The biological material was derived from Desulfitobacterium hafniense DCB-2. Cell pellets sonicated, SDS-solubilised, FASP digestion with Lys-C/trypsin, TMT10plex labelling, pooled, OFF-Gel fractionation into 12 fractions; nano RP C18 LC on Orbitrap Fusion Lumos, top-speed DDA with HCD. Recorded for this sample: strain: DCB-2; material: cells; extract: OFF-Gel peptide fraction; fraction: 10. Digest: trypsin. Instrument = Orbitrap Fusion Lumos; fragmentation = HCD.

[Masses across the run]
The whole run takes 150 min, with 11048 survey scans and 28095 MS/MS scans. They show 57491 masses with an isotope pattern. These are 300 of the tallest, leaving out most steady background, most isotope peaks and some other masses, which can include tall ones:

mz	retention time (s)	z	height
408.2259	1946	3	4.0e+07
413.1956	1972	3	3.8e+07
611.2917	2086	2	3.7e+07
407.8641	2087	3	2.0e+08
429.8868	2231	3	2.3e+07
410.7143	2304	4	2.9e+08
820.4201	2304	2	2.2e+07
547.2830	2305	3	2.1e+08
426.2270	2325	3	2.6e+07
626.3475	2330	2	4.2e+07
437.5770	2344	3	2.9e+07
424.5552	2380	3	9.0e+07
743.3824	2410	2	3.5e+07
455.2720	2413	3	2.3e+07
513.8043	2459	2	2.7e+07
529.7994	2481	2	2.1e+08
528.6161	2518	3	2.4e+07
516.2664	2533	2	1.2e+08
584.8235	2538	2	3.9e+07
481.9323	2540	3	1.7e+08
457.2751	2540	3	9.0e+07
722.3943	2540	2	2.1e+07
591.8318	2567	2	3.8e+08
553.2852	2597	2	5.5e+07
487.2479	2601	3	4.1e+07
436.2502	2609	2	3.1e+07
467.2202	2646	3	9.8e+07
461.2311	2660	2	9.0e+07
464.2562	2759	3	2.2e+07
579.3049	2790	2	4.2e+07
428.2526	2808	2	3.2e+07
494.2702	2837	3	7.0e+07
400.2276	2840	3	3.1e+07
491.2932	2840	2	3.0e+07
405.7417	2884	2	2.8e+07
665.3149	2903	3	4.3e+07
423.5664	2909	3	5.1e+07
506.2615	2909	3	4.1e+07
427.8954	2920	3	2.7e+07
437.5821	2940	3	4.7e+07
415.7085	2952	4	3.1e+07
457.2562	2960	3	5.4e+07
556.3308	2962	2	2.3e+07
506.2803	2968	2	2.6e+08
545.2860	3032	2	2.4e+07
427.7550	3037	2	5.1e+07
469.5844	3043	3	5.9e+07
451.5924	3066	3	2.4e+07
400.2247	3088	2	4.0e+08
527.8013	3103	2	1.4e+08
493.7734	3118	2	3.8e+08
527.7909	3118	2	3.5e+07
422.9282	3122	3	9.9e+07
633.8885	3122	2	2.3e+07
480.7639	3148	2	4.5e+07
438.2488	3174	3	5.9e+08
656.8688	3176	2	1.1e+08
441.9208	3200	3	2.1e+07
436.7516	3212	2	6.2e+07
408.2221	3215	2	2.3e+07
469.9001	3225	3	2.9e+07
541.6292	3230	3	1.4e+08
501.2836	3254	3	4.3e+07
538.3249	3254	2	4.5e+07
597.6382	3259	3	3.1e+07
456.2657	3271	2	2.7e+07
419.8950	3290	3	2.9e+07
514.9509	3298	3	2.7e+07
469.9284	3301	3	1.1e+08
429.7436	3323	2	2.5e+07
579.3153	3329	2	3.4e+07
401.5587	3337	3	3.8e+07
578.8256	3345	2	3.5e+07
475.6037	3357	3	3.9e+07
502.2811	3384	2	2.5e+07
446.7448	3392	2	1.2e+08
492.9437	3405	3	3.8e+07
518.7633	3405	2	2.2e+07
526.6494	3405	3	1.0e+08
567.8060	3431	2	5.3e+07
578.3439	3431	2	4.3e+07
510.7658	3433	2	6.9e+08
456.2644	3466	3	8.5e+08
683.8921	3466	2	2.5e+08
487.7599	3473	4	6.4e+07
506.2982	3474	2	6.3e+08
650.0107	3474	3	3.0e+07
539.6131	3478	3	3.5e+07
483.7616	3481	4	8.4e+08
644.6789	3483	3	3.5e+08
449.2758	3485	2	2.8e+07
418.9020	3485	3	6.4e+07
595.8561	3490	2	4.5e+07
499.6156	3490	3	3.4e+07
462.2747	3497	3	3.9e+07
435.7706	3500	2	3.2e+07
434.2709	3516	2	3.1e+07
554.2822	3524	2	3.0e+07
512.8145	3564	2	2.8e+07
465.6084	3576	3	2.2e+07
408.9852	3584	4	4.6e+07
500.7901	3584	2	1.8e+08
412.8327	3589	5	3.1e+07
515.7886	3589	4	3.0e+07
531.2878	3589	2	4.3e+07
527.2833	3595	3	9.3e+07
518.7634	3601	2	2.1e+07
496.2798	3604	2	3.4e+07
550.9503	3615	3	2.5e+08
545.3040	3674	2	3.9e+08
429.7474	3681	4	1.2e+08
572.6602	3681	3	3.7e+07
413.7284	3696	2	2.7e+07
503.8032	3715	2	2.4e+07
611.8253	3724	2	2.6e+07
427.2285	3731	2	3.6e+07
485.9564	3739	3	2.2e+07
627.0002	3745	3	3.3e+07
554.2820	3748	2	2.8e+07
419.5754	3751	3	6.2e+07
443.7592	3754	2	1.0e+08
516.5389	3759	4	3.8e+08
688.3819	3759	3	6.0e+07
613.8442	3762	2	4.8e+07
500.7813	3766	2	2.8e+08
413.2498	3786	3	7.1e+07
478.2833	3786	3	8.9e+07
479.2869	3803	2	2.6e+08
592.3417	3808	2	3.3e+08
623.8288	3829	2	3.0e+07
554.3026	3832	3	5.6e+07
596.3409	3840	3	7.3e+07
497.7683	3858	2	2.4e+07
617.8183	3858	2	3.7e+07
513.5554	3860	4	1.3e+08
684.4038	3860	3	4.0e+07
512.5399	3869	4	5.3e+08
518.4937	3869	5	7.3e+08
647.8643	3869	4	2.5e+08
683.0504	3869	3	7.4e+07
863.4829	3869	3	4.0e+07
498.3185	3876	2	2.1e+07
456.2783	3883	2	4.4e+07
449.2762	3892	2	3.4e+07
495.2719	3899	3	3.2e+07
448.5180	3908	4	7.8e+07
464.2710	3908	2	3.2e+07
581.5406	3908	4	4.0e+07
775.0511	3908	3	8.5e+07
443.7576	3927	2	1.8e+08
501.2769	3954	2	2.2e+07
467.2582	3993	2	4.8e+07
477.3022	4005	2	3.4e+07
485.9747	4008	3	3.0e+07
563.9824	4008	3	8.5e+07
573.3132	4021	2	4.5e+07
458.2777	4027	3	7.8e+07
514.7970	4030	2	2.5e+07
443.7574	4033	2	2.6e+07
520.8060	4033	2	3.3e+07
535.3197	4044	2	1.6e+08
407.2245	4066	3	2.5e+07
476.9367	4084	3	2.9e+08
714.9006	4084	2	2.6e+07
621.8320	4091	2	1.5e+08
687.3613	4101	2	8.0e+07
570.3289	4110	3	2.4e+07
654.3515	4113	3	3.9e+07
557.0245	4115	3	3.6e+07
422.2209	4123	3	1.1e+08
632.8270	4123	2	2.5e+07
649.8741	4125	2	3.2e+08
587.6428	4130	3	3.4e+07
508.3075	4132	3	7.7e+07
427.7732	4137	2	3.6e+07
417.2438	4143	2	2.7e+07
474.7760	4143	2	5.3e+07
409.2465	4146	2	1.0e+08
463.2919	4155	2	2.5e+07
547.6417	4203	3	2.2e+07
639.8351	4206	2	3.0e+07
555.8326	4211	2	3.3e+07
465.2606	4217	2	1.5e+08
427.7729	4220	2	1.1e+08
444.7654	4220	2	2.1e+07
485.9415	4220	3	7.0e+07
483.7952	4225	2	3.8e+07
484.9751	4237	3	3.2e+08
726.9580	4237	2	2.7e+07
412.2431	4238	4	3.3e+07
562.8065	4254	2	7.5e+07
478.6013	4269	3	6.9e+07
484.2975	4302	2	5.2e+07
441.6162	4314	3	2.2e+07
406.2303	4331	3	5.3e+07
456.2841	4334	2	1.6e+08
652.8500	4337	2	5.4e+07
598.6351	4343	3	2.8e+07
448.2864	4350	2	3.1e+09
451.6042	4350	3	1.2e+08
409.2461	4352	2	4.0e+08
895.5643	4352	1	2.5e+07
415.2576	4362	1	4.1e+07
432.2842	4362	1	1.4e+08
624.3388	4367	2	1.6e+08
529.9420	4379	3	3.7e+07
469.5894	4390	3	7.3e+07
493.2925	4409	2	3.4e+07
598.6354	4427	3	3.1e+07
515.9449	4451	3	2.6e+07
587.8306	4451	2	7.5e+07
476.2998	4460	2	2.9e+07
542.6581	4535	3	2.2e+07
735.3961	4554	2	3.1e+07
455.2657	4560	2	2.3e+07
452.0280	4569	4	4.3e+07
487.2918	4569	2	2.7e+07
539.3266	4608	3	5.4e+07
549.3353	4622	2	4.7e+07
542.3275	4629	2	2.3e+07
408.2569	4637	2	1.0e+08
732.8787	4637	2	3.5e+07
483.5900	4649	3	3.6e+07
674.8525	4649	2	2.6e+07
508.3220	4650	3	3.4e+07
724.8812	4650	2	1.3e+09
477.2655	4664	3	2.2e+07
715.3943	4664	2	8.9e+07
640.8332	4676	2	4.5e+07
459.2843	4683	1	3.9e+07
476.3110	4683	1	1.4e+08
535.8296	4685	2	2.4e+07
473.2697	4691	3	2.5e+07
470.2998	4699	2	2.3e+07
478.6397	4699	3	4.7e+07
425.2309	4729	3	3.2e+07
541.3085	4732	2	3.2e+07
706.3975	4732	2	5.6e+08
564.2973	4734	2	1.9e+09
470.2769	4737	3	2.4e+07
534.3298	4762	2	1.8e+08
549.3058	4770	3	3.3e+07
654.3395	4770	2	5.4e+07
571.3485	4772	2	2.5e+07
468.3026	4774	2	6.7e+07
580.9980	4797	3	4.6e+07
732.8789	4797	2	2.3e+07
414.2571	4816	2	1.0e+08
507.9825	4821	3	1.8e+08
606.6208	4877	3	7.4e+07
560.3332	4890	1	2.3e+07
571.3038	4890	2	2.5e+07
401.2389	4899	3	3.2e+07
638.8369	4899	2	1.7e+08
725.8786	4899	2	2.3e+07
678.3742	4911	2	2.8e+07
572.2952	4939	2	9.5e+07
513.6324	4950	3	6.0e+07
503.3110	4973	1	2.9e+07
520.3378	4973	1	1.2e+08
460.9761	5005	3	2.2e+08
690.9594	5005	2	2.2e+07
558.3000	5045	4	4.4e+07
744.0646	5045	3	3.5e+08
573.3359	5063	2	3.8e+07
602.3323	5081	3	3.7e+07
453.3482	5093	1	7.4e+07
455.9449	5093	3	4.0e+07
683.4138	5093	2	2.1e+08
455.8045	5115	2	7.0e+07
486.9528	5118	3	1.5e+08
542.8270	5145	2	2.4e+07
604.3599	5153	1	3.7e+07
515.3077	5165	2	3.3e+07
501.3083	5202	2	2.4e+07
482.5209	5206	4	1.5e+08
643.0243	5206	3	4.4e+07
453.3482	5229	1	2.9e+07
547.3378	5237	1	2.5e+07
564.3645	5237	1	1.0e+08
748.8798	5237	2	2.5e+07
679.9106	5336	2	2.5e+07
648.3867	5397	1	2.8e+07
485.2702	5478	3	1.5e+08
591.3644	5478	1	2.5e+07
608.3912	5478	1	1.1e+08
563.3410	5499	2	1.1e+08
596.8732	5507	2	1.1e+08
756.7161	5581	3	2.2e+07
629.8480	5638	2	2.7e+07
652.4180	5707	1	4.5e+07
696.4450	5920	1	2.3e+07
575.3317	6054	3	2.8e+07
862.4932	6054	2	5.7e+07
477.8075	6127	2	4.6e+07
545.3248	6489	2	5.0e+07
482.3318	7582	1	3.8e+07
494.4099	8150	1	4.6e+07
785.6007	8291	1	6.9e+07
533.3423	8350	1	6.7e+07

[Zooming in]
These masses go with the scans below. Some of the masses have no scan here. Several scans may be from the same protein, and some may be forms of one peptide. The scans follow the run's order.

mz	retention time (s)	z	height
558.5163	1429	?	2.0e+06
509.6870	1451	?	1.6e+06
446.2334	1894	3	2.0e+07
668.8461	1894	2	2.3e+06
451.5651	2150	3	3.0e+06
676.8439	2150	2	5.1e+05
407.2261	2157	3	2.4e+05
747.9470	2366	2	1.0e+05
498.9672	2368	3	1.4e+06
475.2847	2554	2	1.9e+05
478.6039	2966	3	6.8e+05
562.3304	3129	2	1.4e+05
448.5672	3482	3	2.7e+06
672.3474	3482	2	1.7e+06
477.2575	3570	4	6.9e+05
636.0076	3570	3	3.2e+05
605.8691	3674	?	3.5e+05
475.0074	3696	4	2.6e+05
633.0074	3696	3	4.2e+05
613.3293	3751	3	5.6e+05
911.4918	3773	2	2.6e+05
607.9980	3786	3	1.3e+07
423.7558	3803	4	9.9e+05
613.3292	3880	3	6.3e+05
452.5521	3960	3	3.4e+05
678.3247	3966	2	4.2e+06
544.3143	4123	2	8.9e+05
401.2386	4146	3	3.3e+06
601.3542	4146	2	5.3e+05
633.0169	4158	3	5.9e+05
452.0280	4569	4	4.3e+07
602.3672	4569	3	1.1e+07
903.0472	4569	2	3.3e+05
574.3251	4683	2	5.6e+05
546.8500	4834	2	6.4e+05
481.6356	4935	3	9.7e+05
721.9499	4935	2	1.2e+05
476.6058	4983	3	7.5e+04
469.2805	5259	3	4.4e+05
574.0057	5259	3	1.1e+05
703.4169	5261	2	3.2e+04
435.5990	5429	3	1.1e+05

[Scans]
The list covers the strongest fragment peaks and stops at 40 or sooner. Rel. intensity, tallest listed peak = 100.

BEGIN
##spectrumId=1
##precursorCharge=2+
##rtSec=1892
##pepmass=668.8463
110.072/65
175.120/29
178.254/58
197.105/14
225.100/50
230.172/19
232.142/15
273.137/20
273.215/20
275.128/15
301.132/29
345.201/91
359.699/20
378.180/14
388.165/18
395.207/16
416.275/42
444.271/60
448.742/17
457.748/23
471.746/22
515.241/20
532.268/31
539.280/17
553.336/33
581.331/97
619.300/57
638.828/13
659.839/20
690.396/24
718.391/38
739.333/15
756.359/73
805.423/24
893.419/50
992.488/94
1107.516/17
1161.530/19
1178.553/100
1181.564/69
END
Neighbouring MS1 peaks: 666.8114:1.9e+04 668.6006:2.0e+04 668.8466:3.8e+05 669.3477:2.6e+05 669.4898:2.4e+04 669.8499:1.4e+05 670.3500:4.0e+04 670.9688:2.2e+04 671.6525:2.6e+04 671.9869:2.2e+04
Best match: (tmt)-DVHHSHYGR - very high, 99%
Annotation: H immonium 110.072; y1 175.120; HS-28 internal 197.105; HS internal 225.100; cleaved tag 230.172; y2 232.142; HY-28 internal 273.137; HH internal 275.128; HY internal 301.132; b1 345.201; b4^2+ 359.699; y3-17 378.180; SHY internal 388.165; y3 395.207; a2 416.275; b2 444.271; b6^2+ 471.746; y4-17 515.241; y4 532.268; a3 553.336; b3 581.331; y5 619.300; prec-18^2+ 659.839; a4 690.396; b4 718.391; y6-17 739.333; y6 756.359; b5 805.423; y7 893.419; y8 992.488

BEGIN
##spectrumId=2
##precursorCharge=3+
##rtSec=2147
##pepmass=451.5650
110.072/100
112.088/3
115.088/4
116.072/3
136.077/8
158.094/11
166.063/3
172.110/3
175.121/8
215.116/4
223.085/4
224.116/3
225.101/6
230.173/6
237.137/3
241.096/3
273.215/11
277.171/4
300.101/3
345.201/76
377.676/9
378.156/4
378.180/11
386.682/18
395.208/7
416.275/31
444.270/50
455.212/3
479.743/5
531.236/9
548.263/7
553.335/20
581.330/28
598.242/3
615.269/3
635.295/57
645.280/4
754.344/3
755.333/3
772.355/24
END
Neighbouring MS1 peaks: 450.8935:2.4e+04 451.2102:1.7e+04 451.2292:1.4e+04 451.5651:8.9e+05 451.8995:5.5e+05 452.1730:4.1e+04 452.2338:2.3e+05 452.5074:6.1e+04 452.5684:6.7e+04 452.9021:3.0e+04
Against scan 1, the neutral mass is about 16.00 Da heavier. Shared peaks include scan 1's b1, b2, b3, y1 and y3. Moved by the same mass, divided by the ion's charge: scan 1's b6^2+ to 479.743, y4 to 548.263, y5 to 635.295, y6 to 772.355.
Best match: (tmt)-DVHHSH(ox)YGR - high, 90%
Annotation: H immonium 110.072; R-17 immonium 112.088; Y immonium 136.077; y1-17 158.094; y1 175.121; y2-17 215.116; SH(ox)-18 internal 223.085; HS internal 225.101; cleaved tag 230.173; VH internal 237.137; SH(ox) internal 241.096; b1 345.201; y6-18^2+ 377.676; HSH(ox) internal 378.156; y3-17 378.180; y6^2+ 386.682; y3 395.208; a2 416.275; b2 444.270; y7^2+ 455.212; b6^2+ 479.743; y4-17 531.236; y4 548.263; a3 553.335; b3 581.330; y5 635.295; y6-18 754.344; y6-17 755.333; y6 772.355

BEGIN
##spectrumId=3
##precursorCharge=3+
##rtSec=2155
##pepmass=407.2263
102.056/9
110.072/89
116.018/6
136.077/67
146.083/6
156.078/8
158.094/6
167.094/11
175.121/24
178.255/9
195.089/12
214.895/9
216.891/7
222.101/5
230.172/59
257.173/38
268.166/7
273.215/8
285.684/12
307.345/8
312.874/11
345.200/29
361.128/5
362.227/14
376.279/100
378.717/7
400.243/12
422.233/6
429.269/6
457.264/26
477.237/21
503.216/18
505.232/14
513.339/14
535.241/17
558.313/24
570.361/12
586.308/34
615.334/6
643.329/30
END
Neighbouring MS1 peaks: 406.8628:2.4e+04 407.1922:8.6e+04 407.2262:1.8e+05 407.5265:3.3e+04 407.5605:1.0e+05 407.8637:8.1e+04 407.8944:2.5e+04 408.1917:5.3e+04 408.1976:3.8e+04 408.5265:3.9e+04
Best match: (tmt)-M(ox)SGEGHK(tmt) - very high, 99%
Annotation: E immonium 102.056; H immonium 110.072; cleaved tag 230.172; y2^2+ 257.173; y3^2+ 285.684; y1 376.279; y5^2+ 378.717; b2-64 400.243; y6^2+ 422.233; b3-64 457.264; y2 513.339; y3 570.361; b4-64 586.308; b5-64 643.329

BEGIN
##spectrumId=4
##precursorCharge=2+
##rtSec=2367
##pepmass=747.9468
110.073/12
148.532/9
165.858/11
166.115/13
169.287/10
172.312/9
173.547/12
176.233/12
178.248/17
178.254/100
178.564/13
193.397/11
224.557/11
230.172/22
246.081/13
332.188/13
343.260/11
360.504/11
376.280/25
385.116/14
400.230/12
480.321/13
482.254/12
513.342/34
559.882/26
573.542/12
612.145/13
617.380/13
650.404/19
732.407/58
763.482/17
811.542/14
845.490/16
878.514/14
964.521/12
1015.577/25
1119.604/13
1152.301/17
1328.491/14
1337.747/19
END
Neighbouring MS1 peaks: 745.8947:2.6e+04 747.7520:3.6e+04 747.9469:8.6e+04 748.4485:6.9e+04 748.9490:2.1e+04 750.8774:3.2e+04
Best match: (tmt)-LHHDIHHK(tmt) - very high, 99%
Annotation: H immonium 110.073; cleaved tag 230.172; b1 343.260; y1 376.280; b2 480.321; y2 513.342; b3 617.380; y3 650.404; b4 732.407; y4 763.482; b5 845.490; y5 878.514; y6 1015.577; b7 1119.604

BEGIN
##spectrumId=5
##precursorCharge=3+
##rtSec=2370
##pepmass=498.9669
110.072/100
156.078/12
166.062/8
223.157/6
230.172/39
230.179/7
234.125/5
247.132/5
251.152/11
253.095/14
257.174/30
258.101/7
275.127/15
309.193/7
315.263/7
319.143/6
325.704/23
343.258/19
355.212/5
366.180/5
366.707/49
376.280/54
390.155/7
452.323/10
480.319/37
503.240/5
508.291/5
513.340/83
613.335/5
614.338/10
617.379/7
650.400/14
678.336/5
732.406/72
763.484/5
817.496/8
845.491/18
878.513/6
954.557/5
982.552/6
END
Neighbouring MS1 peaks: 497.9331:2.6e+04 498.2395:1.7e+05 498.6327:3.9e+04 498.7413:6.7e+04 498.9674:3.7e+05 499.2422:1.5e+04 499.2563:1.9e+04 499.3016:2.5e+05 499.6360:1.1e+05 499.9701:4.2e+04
The same neutral mass as scan 4, in a different charge state and at about the same time. The peaks in common include scan 4's b3, b4, b5, y1, y2, y3, y4 and y5.
Best match: (tmt)-LHHDIHHK(tmt) - very high, 99%
Annotation: H immonium 110.072; IH-28 internal 223.157; cleaved tag 230.172; HH-28 internal 247.132; IH internal 251.152; HD internal 253.095; y2^2+ 257.174; HH internal 275.127; b3^2+ 309.193; a1 315.263; y3^2+ 325.704; b1 343.258; HDI internal 366.180; b4^2+ 366.707; y1 376.280; HHD internal 390.155; a2 452.323; b2 480.319; HHDI internal 503.240; y6^2+ 508.291; y2 513.340; b3 617.379; y3 650.400; b4 732.406; y4 763.484; a5 817.496; b5 845.491; y5 878.513; a6 954.557; b6 982.552

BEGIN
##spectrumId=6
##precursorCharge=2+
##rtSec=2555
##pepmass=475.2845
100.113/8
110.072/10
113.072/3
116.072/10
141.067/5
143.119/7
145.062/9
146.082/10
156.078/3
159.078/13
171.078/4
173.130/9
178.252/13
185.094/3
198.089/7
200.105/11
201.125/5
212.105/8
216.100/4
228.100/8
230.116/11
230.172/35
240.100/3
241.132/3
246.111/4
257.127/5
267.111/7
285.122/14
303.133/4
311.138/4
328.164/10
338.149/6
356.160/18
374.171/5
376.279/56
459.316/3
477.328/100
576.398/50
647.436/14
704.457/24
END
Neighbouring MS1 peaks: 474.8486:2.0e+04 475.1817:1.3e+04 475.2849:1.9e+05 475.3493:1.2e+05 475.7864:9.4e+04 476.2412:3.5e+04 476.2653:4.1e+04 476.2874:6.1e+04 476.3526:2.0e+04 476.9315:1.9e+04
Best match: SGTGAVTK(tmt) - very high, 99%
Annotation: GT-18 internal 141.067; b2 145.062; GT internal 159.078; VT-28 internal 173.130; GTG-18 internal 198.089; VT internal 201.125; TGA-18 internal 212.105; GTG internal 216.100; b3-18 228.100; TGA internal 230.116; cleaved tag 230.172; b3 246.111; b4-18 285.122; b4 303.133; b5-18 356.160; b5 374.171; y1 376.279; y2-18 459.316; y2 477.328; y3 576.398; y4 647.436; y5 704.457

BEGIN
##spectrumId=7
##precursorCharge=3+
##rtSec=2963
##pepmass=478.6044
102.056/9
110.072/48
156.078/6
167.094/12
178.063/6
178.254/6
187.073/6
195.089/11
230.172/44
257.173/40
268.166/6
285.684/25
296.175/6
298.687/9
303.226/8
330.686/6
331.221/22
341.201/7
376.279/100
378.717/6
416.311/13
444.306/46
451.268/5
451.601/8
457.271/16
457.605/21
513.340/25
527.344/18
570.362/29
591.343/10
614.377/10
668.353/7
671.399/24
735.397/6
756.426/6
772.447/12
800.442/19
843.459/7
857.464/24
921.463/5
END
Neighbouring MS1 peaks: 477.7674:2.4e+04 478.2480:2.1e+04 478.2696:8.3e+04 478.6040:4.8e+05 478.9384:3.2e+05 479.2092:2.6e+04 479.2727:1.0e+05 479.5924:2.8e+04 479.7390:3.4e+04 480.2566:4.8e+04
Against scan 3, this peptide measures about 214.13 Da heavier. The peaks in common include that scan's y1, y2, y2^2+, y3, y3^2+ and y5^2+.
Best match: (tmt)-TLM(ox)SGEGHK(tmt) - very high, 99%
Annotation: E immonium 102.056; H immonium 110.072; GH-28 internal 167.094; GE internal 187.073; GH internal 195.089; cleaved tag 230.172; y2^2+ 257.173; y3^2+ 285.684; a1 303.226; b1 331.221; y4-18^2+ 341.201; y1 376.279; y5^2+ 378.717; a2 416.311; b2 444.306; prec-64^3+ 457.271; prec-64^3+ isotope 457.605; y2 513.340; b3-64 527.344; y3 570.362; b3 591.343; b4-64 614.377; b5-64 671.399; b5 735.397; y5 756.426; b6-64 800.442; y6 843.459; b7-64 857.464; b7 921.463

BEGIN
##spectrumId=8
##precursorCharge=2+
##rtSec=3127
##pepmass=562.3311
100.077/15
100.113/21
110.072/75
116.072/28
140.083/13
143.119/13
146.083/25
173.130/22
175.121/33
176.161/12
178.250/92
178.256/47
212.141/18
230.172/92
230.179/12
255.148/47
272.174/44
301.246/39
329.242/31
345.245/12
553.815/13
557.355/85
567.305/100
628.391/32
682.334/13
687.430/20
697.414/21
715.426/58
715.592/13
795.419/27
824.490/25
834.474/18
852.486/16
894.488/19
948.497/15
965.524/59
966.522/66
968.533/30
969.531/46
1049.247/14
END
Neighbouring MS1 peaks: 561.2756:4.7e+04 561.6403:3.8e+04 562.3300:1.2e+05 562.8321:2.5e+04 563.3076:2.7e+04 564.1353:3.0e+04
Best match: (tmt)-VLDASHPR - very high, 99%
Annotation: H immonium 110.072; y1 175.121; cleaved tag 230.172; y2-17 255.148; y2 272.174; a1 301.246; b1 329.242; prec-17^2+ 553.815; b3 557.355; y5 567.305; b4 628.391; y6 682.334; a5 687.430; b5-18 697.414; b5 715.426; y7 795.419; a6 824.490; b6-18 834.474; b6 852.486

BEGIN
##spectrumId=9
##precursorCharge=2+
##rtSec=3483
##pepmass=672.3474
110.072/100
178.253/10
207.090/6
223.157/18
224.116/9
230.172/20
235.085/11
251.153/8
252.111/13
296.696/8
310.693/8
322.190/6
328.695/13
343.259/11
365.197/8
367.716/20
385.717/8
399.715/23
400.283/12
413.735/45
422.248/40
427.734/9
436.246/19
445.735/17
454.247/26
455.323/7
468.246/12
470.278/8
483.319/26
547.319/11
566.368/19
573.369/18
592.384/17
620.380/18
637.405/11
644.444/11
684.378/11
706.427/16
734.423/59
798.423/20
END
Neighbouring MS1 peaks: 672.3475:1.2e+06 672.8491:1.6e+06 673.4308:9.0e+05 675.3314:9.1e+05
Best match: (tmt)-LGM(ox)HNHINY - very high, 98%
Annotation: H immonium 110.072; cleaved tag 230.172; b1 343.259; NHI internal 365.197; b5^2+ 399.715; b2 400.283; b6^2+ 468.246; b3-64 483.319; b3 547.319; b4-64 620.380; b4 684.378; b5-64 734.423; b5 798.423

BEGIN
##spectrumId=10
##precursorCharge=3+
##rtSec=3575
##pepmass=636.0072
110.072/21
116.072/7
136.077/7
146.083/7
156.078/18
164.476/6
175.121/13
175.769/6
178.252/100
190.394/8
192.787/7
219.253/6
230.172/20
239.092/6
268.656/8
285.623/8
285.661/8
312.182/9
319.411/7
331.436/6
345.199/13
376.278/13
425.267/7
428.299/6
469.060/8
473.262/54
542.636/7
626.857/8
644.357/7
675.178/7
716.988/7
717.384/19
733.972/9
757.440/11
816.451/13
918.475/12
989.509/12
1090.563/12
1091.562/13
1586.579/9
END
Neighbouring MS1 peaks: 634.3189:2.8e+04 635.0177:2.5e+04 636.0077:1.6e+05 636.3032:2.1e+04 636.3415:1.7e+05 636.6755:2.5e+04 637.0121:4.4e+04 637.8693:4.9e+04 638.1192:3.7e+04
Best match: (tmt)-DQPFVTAGANNHLHR - very high, 99%
Annotation: H immonium 110.072; y1 175.121; cleaved tag 230.172; y2 312.182; b1 345.199; y3 425.267; b2 473.262; b4 717.384; b5 816.451; y8 918.475; y9 989.509; y10 1090.563; y10 isotope 1091.562

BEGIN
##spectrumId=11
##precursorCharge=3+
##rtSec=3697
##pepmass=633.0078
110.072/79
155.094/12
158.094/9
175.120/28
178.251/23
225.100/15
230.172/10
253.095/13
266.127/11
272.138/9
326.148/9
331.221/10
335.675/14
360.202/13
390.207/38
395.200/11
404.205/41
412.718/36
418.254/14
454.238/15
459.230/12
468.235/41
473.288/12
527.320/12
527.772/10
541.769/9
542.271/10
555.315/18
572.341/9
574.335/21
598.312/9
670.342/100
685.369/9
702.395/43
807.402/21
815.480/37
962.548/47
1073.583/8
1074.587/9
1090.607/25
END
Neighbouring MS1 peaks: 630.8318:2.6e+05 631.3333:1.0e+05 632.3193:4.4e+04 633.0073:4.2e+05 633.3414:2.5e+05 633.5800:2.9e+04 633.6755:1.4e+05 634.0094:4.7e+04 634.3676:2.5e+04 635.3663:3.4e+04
Best match: (tmt)-TSHDHQFIQTIANR - very high, 99%
Annotation: H immonium 110.072; y1-17 158.094; y1 175.120; SH internal 225.100; cleaved tag 230.172; HD internal 253.095; HQ internal 266.127; y2-17 272.138; b1 331.221; b4^2+ 335.675; y3 360.202; b5-18^2+ 395.200; b5^2+ 404.205; b2 418.254; b6-18^2+ 459.230; b6^2+ 468.235; y4 473.288; a3 527.320; b7^2+ 541.769; b7^2+ isotope 542.271; b3 555.315; y5 574.335; b8^2+ 598.312; b4 670.342; y6-17 685.369; y6 702.395; b5 807.402; y7 815.480; y8 962.548; y9-17 1073.583; y9-17 isotope 1074.587; y9 1090.607

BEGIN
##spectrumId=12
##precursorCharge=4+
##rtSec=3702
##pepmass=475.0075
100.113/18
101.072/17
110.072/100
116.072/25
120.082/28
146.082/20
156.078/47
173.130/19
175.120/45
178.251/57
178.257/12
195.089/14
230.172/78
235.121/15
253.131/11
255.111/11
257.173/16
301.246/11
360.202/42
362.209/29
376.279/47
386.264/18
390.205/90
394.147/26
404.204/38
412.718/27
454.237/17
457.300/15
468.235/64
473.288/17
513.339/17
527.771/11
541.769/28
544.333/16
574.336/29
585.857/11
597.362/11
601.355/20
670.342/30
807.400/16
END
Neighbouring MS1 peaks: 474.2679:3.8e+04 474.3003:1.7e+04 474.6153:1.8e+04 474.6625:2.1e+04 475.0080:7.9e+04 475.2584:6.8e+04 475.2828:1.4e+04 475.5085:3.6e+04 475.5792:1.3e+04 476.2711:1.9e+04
The same neutral mass as scan 11, at another charge and at about the same time. Recurring here: scan 11's b5, b5^2+, b6^2+, b7^2+, y1, y3, y4 and y5.
Best match: (tmt)-TSHDHQFIQTIANR - very high, 99%
Annotation: Q immonium 101.072; H immonium 110.072; F immonium 120.082; y1 175.120; cleaved tag 230.172; y3 360.202; b5^2+ 404.204; b6^2+ 468.235; y4 473.288; b7^2+ 541.769; y5 574.336; b4 670.342; b5 807.400

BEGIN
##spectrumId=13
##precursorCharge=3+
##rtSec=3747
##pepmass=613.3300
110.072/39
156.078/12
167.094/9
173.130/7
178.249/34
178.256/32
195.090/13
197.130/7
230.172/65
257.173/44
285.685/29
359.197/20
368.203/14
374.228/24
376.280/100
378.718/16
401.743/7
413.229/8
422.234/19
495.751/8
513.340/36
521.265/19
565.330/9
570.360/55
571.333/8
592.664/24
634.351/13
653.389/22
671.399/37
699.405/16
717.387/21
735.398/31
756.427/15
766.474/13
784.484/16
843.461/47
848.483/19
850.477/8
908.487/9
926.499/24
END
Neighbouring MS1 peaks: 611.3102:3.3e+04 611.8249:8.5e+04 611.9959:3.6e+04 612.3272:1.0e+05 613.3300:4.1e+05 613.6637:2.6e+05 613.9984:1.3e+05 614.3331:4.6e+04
Compared with scan 7, this peptide measures about 404.18 Da heavier. Recurring here: scan 7's y1, y2, y2^2+, y3, y3^2+, y5, y5^2+ and y6. Shifted by that mass: that scan's b1 to 735.398 (b4 here), b2 to 848.483 (b5 here).
Best match: (tmt)-QM(diox)LTLM(ox)SGEGHK(tmt) - high, 90%
Annotation: H immonium 110.072; GH-28 internal 167.094; GH internal 195.090; cleaved tag 230.172; y2^2+ 257.173; y3^2+ 285.685; y1 376.280; y5^2+ 378.718; y6-18^2+ 413.229; y6^2+ 422.234; y7^2+ 495.751; y2 513.340; b2 521.265; y3 570.360; b3 634.351; y4 699.405; b4-18 717.387; b4 735.398; y5 756.427; y6 843.461; b5 848.483; y7-64 926.499

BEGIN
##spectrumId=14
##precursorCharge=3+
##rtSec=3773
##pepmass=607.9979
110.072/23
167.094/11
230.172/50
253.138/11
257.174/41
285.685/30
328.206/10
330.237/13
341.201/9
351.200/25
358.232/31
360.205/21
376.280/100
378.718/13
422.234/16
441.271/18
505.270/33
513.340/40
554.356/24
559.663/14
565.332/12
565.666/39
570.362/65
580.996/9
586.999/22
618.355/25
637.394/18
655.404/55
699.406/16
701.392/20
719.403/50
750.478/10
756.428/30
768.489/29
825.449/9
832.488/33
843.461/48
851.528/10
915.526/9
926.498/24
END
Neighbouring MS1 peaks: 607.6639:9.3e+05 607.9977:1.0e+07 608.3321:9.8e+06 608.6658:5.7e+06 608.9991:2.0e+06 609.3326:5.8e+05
Relative to scan 13, this peptide measures about 16.00 Da lighter. Recurring here: that scan's y2^2+, y3, y3^2+, y4, y5, y5^2+, y6 and y6^2+. Shifted by that mass: scan 13's b2 to 505.270, b3 to 618.355, b4 to 719.403, b5 to 832.488.
Best match: (tmt)-QM(ox)LTLM(ox)SGEGHK(tmt) - very high, 99%
Annotation: H immonium 110.072; cleaved tag 230.172; y2^2+ 257.174; y3^2+ 285.685; a1 330.237; y4-18^2+ 341.201; b1 358.232; y1 376.280; y5^2+ 378.718; y6^2+ 422.234; b2-64 441.271; b2 505.270; y2 513.340; b3-64 554.356; y3 570.362; b3 618.355; b4-64 655.404; y4 699.406; b4-18 701.392; b4 719.403; y5 756.428; b5-64 768.489; y6-18 825.449; b5 832.488; y6 843.461; b6-64 915.526; y7-64 926.498

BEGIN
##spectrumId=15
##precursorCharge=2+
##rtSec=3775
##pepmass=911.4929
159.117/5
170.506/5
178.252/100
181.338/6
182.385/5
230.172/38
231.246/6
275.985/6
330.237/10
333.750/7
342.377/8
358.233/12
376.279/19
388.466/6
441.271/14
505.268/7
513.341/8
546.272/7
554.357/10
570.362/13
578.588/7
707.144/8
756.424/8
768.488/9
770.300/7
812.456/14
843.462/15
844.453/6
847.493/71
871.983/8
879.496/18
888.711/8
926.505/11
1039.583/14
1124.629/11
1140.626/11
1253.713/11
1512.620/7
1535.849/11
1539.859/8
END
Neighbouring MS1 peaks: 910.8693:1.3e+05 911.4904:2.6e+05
The same neutral mass as scan 14, at another charge and at about the same time. Shared peaks include scan 14's b1, b2, y1, y2, y3, y5 and y6.
Best match: (tmt)-QM(ox)LTLM(ox)SGEGHK(tmt) - very high, 99%
Annotation: cleaved tag 230.172; a1 330.237; b1 358.233; y1 376.279; b2-64 441.271; b2 505.268; y2 513.341; b3-64 554.357; y3 570.362; y5 756.424; b5-64 768.488; y6 843.462; prec-64^2+ 879.496; y7-64 926.505; y8-64 1039.583; y9-64 1140.626; y10-64 1253.713

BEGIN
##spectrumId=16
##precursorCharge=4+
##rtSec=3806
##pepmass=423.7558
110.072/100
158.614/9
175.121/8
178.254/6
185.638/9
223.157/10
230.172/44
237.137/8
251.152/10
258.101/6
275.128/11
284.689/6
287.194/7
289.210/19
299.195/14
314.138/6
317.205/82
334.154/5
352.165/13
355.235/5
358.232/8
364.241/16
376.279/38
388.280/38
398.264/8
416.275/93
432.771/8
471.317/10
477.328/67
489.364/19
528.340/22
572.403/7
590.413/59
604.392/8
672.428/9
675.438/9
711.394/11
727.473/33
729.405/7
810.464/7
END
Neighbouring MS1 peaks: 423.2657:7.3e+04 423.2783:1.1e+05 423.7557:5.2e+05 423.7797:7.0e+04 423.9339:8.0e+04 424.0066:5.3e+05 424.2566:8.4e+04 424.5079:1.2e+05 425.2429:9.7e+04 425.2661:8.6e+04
Best match: (tmt)-SVPTDVHHLTK(tmt) - very high, 99%
Annotation: H immonium 110.072; HL-28 internal 223.157; cleaved tag 230.172; VH internal 237.137; HL internal 251.152; HH internal 275.128; y3-17^2+ 287.194; a1 289.210; PTD internal 314.138; b1 317.205; DVH internal 352.165; y4-18^2+ 355.235; y4^2+ 364.241; y1 376.279; a2 388.280; b2-18 398.264; b2 416.275; y5^2+ 432.771; y2 477.328; y3-18 572.403; y3 590.413; b5-18 711.394; y4 727.473; b5 729.405; b6-18 810.464

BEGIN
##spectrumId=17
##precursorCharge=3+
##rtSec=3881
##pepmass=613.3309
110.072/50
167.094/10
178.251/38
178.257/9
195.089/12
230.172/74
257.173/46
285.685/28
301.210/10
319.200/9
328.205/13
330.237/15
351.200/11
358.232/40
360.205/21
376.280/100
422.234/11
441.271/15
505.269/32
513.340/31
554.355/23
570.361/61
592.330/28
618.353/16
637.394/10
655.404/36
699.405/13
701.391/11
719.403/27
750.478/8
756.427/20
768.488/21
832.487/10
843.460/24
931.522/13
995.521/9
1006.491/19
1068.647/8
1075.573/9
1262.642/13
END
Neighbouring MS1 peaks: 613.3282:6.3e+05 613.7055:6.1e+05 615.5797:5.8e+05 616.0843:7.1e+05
Same precursor as scan 13, but 2 min later. A modification may sit on another residue here, which would move the fragments between the two sites. The peaks in common include that scan's y2, y2^2+, y3, y3^2+, y4, y5, y6 and y6^2+.
Best match: (tmt)-QM(ox)LTLM(diox)SGEGHK(tmt) - high, 90%
Annotation: H immonium 110.072; GH-28 internal 167.094; GH internal 195.089; cleaved tag 230.172; y2^2+ 257.173; y3^2+ 285.685; a1 330.237; b1 358.232; y1 376.280; y6^2+ 422.234; b2-64 441.271; b2 505.269; y2 513.340; b3-64 554.355; y3 570.361; b3 618.353; b4-64 655.404; y4 699.405; b4-18 701.391; b4 719.403; y5 756.427; b5-64 768.488; b5 832.487; y6 843.460; b6-64 931.522; b6 995.521; y7 1006.491; b8-64 1075.573

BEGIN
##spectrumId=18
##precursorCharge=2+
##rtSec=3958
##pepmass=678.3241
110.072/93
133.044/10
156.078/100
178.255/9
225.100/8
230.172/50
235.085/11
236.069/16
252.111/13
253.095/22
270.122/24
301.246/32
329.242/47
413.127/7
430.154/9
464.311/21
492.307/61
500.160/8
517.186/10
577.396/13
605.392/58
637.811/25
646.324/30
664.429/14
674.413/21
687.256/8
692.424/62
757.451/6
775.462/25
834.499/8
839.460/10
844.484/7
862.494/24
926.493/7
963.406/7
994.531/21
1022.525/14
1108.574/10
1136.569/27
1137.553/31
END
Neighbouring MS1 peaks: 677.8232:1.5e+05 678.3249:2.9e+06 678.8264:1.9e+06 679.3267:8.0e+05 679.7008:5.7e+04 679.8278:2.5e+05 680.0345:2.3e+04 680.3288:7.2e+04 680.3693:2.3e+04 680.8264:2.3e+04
Best match: (tmt)-VYLSM(ox)SC(cam)NH - very high, 99%
Annotation: H immonium 110.072; C(cam) immonium 133.044; y1 156.078; cleaved tag 230.172; y2-18 252.111; y2-17 253.095; y2 270.122; a1 301.246; b1 329.242; y3-17 413.127; y3 430.154; a2 464.311; b2 492.307; y4-17 500.160; y4 517.186; a3 577.396; b3 605.392; prec-64^2+ 646.324; a4 664.429; b4-18 674.413; y6-64 687.256; b4 692.424; b5-64 775.462; b5 839.460; b6-64 862.494; b6 926.493; y8-64 963.406; b7-64 1022.525; b8-64 1136.569

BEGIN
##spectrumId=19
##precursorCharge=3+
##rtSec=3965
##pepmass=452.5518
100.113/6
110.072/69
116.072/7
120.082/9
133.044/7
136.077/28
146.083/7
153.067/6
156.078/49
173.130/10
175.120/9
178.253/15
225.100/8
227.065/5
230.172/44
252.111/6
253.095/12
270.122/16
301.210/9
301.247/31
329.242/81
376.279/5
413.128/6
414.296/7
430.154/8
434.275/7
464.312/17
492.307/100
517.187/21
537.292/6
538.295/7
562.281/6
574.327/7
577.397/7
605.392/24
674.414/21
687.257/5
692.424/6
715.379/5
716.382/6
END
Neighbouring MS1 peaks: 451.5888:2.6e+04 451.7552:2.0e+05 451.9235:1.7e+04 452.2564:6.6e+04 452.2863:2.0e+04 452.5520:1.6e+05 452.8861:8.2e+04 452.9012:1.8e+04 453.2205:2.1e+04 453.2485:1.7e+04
Same neutral mass as scan 18, in a different charge state and at about the same time. Recurring here: scan 18's b1, b2, b3, b4, y1, y2, y3 and y4.
Best match: (tmt)-VYLSM(ox)SC(cam)NH - very high, 99%
Annotation: H immonium 110.072; C(cam) immonium 133.044; Y immonium 136.077; y1 156.078; cleaved tag 230.172; y2-18 252.111; y2-17 253.095; y2 270.122; a1 301.247; b1 329.242; y3-17 413.128; y3 430.154; a2 464.312; b2 492.307; y4 517.187; a3 577.397; b3 605.392; b4-18 674.414; y6-64 687.257; b4 692.424

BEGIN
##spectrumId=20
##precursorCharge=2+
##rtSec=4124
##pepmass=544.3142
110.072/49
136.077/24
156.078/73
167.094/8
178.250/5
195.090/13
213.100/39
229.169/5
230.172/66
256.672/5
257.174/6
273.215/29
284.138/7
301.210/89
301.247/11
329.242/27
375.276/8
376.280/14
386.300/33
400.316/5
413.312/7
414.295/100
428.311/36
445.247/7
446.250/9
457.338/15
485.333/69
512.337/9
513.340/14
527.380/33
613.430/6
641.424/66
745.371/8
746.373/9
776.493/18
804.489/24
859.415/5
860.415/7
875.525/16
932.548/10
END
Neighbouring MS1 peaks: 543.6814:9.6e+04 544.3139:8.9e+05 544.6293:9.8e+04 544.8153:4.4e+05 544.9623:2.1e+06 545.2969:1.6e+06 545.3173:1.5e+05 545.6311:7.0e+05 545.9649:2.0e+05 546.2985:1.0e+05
Best match: (tmt)-VVVNYAGH - very high, 99%
Annotation: H immonium 110.072; Y immonium 136.077; y1 156.078; y2-18 195.090; y2 213.100; cleaved tag 230.172; y3 284.138; a1 301.247; b1 329.242; a2 400.316; b2 428.311; b3 527.380; a4 613.430; b4 641.424; a5 776.493; b5 804.489; b6 875.525; b7 932.548

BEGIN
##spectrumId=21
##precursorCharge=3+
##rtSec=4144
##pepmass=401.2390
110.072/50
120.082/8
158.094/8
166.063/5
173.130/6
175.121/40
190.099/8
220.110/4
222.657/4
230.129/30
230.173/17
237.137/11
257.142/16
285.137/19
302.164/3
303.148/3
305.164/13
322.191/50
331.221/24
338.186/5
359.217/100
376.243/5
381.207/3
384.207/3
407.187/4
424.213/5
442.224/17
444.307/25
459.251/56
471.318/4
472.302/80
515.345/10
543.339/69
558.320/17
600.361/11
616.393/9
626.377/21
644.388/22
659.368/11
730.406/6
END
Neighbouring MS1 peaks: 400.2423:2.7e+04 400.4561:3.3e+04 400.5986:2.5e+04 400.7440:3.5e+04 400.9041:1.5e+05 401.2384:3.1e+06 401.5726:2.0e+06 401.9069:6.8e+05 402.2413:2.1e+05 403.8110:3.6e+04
Best match: (tmt)-EIATVHFR - very high, 99%
Annotation: H immonium 110.072; F immonium 120.082; y1-17 158.094; y1 175.121; y3^2+ 230.129; cleaved tag 230.173; VH internal 237.137; HF-28 internal 257.142; HF internal 285.137; y2-17 305.164; y2 322.191; a1 331.221; TVH internal 338.186; b1 359.217; VHF internal 384.207; y3-17 442.224; a2 444.307; y3 459.251; b2 472.302; a3 515.345; b3 543.339; y4 558.320; a4 616.393; b4-18 626.377; b4 644.388; y5 659.368; y6 730.406

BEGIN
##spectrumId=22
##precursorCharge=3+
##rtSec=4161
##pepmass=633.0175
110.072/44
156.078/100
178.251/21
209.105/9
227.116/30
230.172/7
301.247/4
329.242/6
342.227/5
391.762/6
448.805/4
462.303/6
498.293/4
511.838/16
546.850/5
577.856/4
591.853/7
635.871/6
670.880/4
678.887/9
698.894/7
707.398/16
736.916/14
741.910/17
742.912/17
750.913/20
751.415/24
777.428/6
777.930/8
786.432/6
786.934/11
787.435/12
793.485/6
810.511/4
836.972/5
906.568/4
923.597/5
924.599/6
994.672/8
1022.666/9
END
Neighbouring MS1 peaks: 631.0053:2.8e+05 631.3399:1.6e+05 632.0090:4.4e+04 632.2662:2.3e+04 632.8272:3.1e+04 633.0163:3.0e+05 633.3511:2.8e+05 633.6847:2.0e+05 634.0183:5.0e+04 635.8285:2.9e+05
Best match: (tmt)-ERPVVLVC(cam)SSGSAVAH - very high, 99%
Annotation: H immonium 110.072; y1 156.078; y2-18 209.105; y2 227.116; cleaved tag 230.172; b6^2+ 462.303; b2-17 498.293; b7^2+ 511.838; b8^2+ 591.853; b10^2+ 678.887; b11^2+ 707.398; b12-18^2+ 741.910; b12^2+ 750.913; b12^2+ isotope 751.415; b13-18^2+ 777.428; b13-18^2+ isotope 777.930; b13^2+ 786.432; b13^2+ isotope 786.934; b13^2+ 2nd isotope 787.435; b5-17 793.485; b5 810.511; b6-17 906.568; b6 923.597; b6 isotope 924.599; a7 994.672; b7 1022.666

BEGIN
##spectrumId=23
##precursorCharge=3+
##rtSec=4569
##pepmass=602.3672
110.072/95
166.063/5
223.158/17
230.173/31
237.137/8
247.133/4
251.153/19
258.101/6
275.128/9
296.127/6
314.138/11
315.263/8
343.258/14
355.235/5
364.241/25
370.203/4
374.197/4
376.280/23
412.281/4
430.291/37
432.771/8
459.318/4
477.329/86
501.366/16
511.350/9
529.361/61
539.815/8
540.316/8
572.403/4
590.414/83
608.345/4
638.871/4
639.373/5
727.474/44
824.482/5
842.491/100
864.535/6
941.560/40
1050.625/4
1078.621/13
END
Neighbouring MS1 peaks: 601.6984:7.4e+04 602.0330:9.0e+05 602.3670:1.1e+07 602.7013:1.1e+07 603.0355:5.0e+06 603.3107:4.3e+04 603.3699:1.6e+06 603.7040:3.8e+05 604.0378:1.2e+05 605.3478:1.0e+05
Compared with scan 16, the neutral mass is about 113.09 Da heavier. Recurring here: that scan's y1, y2, y3, y4, y4^2+ and y5^2+. Shifted by that mass: that scan's b1 to 430.291 (b2 here), b2 to 529.361 (b3 here), b5 to 842.491 (b6 here).
Best match: (tmt)-LSVPTDVHHLTK(tmt) - very high, 99%
Annotation: H immonium 110.072; HL-28 internal 223.158; cleaved tag 230.173; VH internal 237.137; HH-28 internal 247.133; HL internal 251.153; HH internal 275.128; PTD-18 internal 296.127; PTD internal 314.138; a1 315.263; b1 343.258; y4-18^2+ 355.235; y4^2+ 364.241; VHH internal 374.197; y1 376.280; b2-18 412.281; b2 430.291; y5^2+ 432.771; y2-18 459.318; y2 477.329; a3 501.366; b3-18 511.350; b3 529.361; b8^2+ 539.815; b8^2+ isotope 540.316; y3-18 572.403; y3 590.414; b9^2+ 608.345; y9^2+ 638.871; y9^2+ isotope 639.373; y4 727.474; b6-18 824.482; b6 842.491; y5 864.535; b7 941.560; a8 1050.625; b8 1078.621

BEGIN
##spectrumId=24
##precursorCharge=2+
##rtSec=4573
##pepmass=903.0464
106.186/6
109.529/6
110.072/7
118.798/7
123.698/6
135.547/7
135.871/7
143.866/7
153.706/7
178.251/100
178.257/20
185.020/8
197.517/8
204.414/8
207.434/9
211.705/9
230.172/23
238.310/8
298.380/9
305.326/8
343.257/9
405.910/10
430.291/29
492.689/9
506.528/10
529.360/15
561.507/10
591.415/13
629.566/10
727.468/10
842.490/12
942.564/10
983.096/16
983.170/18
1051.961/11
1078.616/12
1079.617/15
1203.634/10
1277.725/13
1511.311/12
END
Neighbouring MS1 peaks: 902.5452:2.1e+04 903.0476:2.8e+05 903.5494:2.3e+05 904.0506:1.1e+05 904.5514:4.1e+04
Same neutral mass as scan 23, at another charge and at about the same time. Recurring here: scan 23's b1, b2, b3, b6 and b8.
Best match: (tmt)-LSVPTDVHHLTK(tmt) - very high, 99%
Annotation: H immonium 110.072; cleaved tag 230.172; b1 343.257; b2 430.291; b3 529.360; b5 727.468; b6 842.490; b8 1078.616; b8 isotope 1079.617

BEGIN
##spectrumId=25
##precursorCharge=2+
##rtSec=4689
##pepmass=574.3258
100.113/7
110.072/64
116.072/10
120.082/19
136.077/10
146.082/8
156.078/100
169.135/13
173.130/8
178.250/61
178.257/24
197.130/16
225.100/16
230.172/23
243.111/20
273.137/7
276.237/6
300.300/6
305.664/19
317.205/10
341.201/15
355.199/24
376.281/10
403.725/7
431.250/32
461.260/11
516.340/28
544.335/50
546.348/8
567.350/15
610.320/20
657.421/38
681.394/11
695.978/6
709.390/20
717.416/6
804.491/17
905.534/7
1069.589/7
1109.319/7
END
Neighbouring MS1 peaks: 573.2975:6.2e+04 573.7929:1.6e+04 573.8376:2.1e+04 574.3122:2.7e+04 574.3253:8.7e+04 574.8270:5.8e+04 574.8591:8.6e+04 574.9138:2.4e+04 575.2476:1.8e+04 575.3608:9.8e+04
Best match: (tmt)-SNIIFTSH - very high, 99%
Annotation: H immonium 110.072; F immonium 120.082; y1 156.078; y2-18 225.100; cleaved tag 230.172; y2 243.111; b1 317.205; b2 431.250; a3 516.340; b3 544.335; b4 657.421; b5 804.491; b6 905.534

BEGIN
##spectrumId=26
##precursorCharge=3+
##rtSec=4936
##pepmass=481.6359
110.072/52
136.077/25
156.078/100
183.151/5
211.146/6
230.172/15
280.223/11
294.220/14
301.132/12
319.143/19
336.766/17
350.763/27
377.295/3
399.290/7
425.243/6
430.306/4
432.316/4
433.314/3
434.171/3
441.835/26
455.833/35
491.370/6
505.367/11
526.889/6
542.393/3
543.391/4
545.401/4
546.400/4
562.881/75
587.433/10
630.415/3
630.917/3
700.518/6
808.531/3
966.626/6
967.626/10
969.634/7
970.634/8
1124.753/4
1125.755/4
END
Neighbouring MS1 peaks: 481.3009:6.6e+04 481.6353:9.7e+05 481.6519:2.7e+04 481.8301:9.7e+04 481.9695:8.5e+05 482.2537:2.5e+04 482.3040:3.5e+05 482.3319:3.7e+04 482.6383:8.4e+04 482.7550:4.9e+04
Best match: (tmt)-K(tmt)LPLVDYH - very high, 99%
Annotation: H immonium 110.072; Y immonium 136.077; y1 156.078; LP-28 internal 183.151; LP internal 211.146; cleaved tag 230.172; b1^2+ 294.220; y2-18 301.132; y2 319.143; b2^2+ 350.763; b3^2+ 399.290; PLVD internal 425.243; y3 434.171; b4^2+ 455.833; b5^2+ 505.367; b6^2+ 562.881; b1 587.433; b2 700.518; b6 1124.753; b6 isotope 1125.755

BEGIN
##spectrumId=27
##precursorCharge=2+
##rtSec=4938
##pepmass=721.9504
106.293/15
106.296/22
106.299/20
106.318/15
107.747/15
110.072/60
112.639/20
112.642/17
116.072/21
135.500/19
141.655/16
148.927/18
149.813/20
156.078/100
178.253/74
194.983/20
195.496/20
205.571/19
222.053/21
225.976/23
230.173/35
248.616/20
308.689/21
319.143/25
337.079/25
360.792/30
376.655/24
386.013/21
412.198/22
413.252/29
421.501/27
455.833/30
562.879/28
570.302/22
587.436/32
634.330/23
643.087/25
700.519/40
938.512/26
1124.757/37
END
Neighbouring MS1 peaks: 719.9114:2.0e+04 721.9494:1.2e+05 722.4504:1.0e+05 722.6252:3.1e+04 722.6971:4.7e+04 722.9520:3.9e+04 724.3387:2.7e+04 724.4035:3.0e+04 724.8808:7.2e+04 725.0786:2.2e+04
Same neutral mass as scan 26, in a different charge state and at about the same time. Recurring here: scan 26's b1, b2, b4^2+, b6, b6^2+, y1 and y2.
Best match: (tmt)-K(tmt)LPLVDYH - very high, 98%
Annotation: H immonium 110.072; y1 156.078; cleaved tag 230.173; y2 319.143; b4^2+ 455.833; b6^2+ 562.879; b1 587.436; b2 700.519; b6 1124.757

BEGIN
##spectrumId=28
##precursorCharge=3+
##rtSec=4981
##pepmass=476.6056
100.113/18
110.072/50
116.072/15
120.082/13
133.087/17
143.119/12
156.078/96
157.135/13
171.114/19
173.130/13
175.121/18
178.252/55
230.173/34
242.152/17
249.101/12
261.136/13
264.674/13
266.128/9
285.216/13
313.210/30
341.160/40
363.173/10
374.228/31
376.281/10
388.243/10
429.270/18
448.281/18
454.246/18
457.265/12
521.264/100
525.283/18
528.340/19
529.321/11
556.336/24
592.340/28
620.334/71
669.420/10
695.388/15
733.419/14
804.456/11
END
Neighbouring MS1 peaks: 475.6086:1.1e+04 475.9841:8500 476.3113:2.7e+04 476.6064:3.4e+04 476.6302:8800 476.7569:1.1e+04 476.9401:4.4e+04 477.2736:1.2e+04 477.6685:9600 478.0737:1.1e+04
Best match: (tmt)-SGM(ox)VIAVAIGQH - very high, 99%
Annotation: H immonium 110.072; AV-28 internal 143.119; y1 156.078; AV internal 171.114; cleaved tag 230.173; AVA internal 242.152; y2-18 266.128; y3 341.160; b2 374.228; y4 454.246; b3-64 457.265; b3 521.264; y5 525.283; b4-64 556.336; a4 592.340; b4 620.334; b5-64 669.420; y7 695.388; b5 733.419; b6 804.456

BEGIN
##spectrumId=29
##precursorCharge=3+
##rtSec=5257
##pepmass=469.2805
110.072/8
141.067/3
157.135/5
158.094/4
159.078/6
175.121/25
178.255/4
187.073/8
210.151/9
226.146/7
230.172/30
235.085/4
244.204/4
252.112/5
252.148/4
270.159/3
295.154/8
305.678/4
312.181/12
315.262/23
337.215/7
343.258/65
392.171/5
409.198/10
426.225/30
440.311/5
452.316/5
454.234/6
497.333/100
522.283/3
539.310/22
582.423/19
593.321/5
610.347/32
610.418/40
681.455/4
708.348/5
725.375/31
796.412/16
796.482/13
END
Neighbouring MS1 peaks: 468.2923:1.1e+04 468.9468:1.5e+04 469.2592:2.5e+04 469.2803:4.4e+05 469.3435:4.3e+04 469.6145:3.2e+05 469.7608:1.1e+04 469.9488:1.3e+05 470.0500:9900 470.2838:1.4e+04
Best match: (tmt)-IPGLADALNHR - very high, 99%
Annotation: H immonium 110.072; y1-17 158.094; AD-28 internal 159.078; y1 175.121; AD internal 187.073; cleaved tag 230.172; NH internal 252.112; y4^2+ 270.159; y2-17 295.154; y5^2+ 305.678; y2 312.181; a1 315.262; b1 343.258; y3-17 409.198; y3 426.225; b2 440.311; PGLAD internal 454.234; b3 497.333; y4-17 522.283; y4 539.310; a4 582.423; y5-17 593.321; y5 610.347; b4 610.418; b5 681.455; y6-17 708.348; y6 725.375; y7 796.412; b6 796.482

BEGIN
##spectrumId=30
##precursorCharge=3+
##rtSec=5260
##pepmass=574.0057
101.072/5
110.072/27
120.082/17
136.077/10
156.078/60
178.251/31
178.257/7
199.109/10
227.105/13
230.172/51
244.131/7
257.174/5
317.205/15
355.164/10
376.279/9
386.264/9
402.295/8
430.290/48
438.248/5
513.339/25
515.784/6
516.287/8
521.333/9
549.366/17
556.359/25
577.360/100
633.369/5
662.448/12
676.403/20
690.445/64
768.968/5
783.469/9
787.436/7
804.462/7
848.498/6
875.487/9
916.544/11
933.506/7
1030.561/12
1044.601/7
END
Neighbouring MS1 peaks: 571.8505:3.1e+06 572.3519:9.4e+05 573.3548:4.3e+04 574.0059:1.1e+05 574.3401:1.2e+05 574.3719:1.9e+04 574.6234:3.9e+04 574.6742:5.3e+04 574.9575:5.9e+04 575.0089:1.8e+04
Best match: (tmt)-SLFLPEQYK(tmt)H - very high, 99%
Annotation: Q immonium 101.072; H immonium 110.072; F immonium 120.082; Y immonium 136.077; y1 156.078; PE-28 internal 199.109; PE internal 227.105; cleaved tag 230.172; y2^2+ 257.174; b1 317.205; PEQ internal 355.164; a2 402.295; b2 430.290; y2 513.339; y6^2+ 515.784; YK(tmt) internal 521.333; a3 549.366; b3 577.360; a4 662.448; y3 676.403; b4 690.445; y4-17 787.436; y4 804.462; PEQYK(tmt) internal 875.487; b6 916.544; y5 933.506; y6 1030.561; b7 1044.601

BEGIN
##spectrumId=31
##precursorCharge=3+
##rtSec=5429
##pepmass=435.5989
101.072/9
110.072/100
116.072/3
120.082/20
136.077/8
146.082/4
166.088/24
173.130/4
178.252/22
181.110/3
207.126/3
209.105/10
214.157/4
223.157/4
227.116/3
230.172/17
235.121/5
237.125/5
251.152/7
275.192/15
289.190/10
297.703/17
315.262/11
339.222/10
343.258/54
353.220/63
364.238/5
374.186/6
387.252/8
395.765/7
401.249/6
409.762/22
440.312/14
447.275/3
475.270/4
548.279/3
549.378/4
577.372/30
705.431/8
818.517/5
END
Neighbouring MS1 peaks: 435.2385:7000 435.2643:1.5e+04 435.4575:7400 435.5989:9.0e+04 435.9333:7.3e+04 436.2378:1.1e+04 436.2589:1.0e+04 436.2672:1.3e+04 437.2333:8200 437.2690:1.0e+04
Best match: (tmt)-LPHQLLHAF - very high, 99%
Annotation: Q immonium 101.072; H immonium 110.072; F immonium 120.082; y1 166.088; HA-28 internal 181.110; PH-28 internal 207.126; HA internal 209.105; LH-28 internal 223.157; cleaved tag 230.172; PH internal 235.121; y2 237.125; LH internal 251.152; b3^2+ 289.190; a1 315.262; b1 343.258; b4^2+ 353.220; LLH internal 364.238; y3 374.186; b5-17^2+ 401.249; b5^2+ 409.762; b2 440.312; a3 549.378; b3 577.372; b4 705.431; b5 818.517

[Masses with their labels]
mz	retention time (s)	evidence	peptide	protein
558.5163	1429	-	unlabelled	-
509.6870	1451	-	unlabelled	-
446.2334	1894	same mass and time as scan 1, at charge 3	(tmt)-DVHHSHYGR	rpoB
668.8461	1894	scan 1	(tmt)-DVHHSHYGR	rpoB
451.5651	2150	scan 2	(tmt)-DVHHSH(ox)YGR	rpoB
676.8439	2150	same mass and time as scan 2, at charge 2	(tmt)-DVHHSH(ox)YGR	rpoB
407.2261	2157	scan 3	(tmt)-M(ox)SGEGHK(tmt)	rpoB
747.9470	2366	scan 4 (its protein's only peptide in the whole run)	(tmt)-LHHDIHHK(tmt)	Superoxide dismutase (B8G178) (rests on one peptide)
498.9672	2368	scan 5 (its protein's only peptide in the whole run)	(tmt)-LHHDIHHK(tmt)	Superoxide dismutase (B8G178) (rests on one peptide)
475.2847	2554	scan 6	SGTGAVTK(tmt)	4Fe-4S ferredoxin iron-sulfur binding domain protein (B8G2M8)
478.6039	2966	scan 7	(tmt)-TLM(ox)SGEGHK(tmt)	rpoB
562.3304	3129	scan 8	(tmt)-VLDASHPR	hflX
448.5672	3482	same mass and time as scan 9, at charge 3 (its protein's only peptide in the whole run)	(tmt)-LGM(ox)HNHINY	ABC transporter related (B8G0I1) (rests on one peptide)
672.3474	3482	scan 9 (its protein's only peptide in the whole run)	(tmt)-LGM(ox)HNHINY	ABC transporter related (B8G0I1) (rests on one peptide)
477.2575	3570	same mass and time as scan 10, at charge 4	(tmt)-DQPFVTAGANNHLHR	Transcriptional regulator, LysR family (B8FQ10)
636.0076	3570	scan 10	(tmt)-DQPFVTAGANNHLHR	Transcriptional regulator, LysR family (B8FQ10)
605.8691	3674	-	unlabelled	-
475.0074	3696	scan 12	(tmt)-TSHDHQFIQTIANR	ABC transporter related (B8FP85)
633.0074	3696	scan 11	(tmt)-TSHDHQFIQTIANR	ABC transporter related (B8FP85)
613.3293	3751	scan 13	(tmt)-QM(diox)LTLM(ox)SGEGHK(tmt)	rpoB
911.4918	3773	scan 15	(tmt)-QM(ox)LTLM(ox)SGEGHK(tmt)	rpoB
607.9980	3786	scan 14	(tmt)-QM(ox)LTLM(ox)SGEGHK(tmt)	rpoB
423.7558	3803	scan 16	(tmt)-SVPTDVHHLTK(tmt)	rpoB
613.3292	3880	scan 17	(tmt)-QM(ox)LTLM(diox)SGEGHK(tmt)	rpoB
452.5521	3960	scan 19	(tmt)-VYLSM(ox)SC(cam)NH	4Fe-4S ferredoxin iron-sulfur binding domain protein (B8G2M8)
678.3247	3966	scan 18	(tmt)-VYLSM(ox)SC(cam)NH	4Fe-4S ferredoxin iron-sulfur binding domain protein (B8G2M8)
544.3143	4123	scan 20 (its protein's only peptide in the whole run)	(tmt)-VVVNYAGH	3-oxoacyl-[acyl-carrier-protein] reductase (B8FRS3) (rests on one peptide)
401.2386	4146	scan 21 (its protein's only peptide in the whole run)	(tmt)-EIATVHFR	Cell divisionFtsK/SpoIIIE (B8G093) (rests on one peptide)
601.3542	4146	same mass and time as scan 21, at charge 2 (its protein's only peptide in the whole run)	(tmt)-EIATVHFR	Cell divisionFtsK/SpoIIIE (B8G093) (rests on one peptide)
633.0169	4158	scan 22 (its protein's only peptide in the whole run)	(tmt)-ERPVVLVC(cam)SSGSAVAH	menD (rests on one peptide)
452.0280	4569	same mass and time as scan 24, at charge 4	(tmt)-LSVPTDVHHLTK(tmt)	rpoB
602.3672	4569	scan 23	(tmt)-LSVPTDVHHLTK(tmt)	rpoB
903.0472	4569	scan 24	(tmt)-LSVPTDVHHLTK(tmt)	rpoB
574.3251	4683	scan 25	(tmt)-SNIIFTSH	ABC transporter related (B8FP85)
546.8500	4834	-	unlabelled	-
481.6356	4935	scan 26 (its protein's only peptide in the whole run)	(tmt)-K(tmt)LPLVDYH	FAD:protein FMN transferase (B8FP31) (rests on one peptide)
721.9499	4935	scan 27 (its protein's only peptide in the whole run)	(tmt)-K(tmt)LPLVDYH	FAD:protein FMN transferase (B8FP31) (rests on one peptide)
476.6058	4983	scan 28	(tmt)-SGM(ox)VIAVAIGQH	hflX
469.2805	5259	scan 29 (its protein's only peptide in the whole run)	(tmt)-IPGLADALNHR	Transposase IS116/IS110/IS902 family protein (B8FYL9) (rests on one peptide)
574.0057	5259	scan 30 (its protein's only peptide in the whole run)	(tmt)-SLFLPEQYK(tmt)H	O-antigen polymerase (B8FWI1) (rests on one peptide)
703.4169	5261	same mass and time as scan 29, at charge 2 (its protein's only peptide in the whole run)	(tmt)-IPGLADALNHR	Transposase IS116/IS110/IS902 family protein (B8FYL9) (rests on one peptide)
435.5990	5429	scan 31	(tmt)-LPHQLLHAF	hflX

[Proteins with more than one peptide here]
- Scans 1, 2, 3, 7, 13, 14, 15, 16, 17, 23 and 24: 6 peptides of DNA-directed RNA polymerase subunit beta (rpoB, B8G1V8). These scans cover residues 279-290, 299-310 and 417-425 of its 1115 residues.
- Scans 6, 18 and 19: 2 peptides of 4Fe-4S ferredoxin iron-sulfur binding domain protein (Dhaf_3360, B8G2M8). These scans cover residues 95-103 and 154-161 of its 224 residues.
- Scans 8, 28 and 31: 3 peptides of GTPase HflX (hflX, B8FWD8). These scans cover residues 58-69, 429-437 and 453-460 of its 530 residues.
- Scans 11, 12 and 25: 2 peptides of ABC transporter related (Dhaf_1560, B8FP85). These scans cover residues 510-528 of its 554 residues.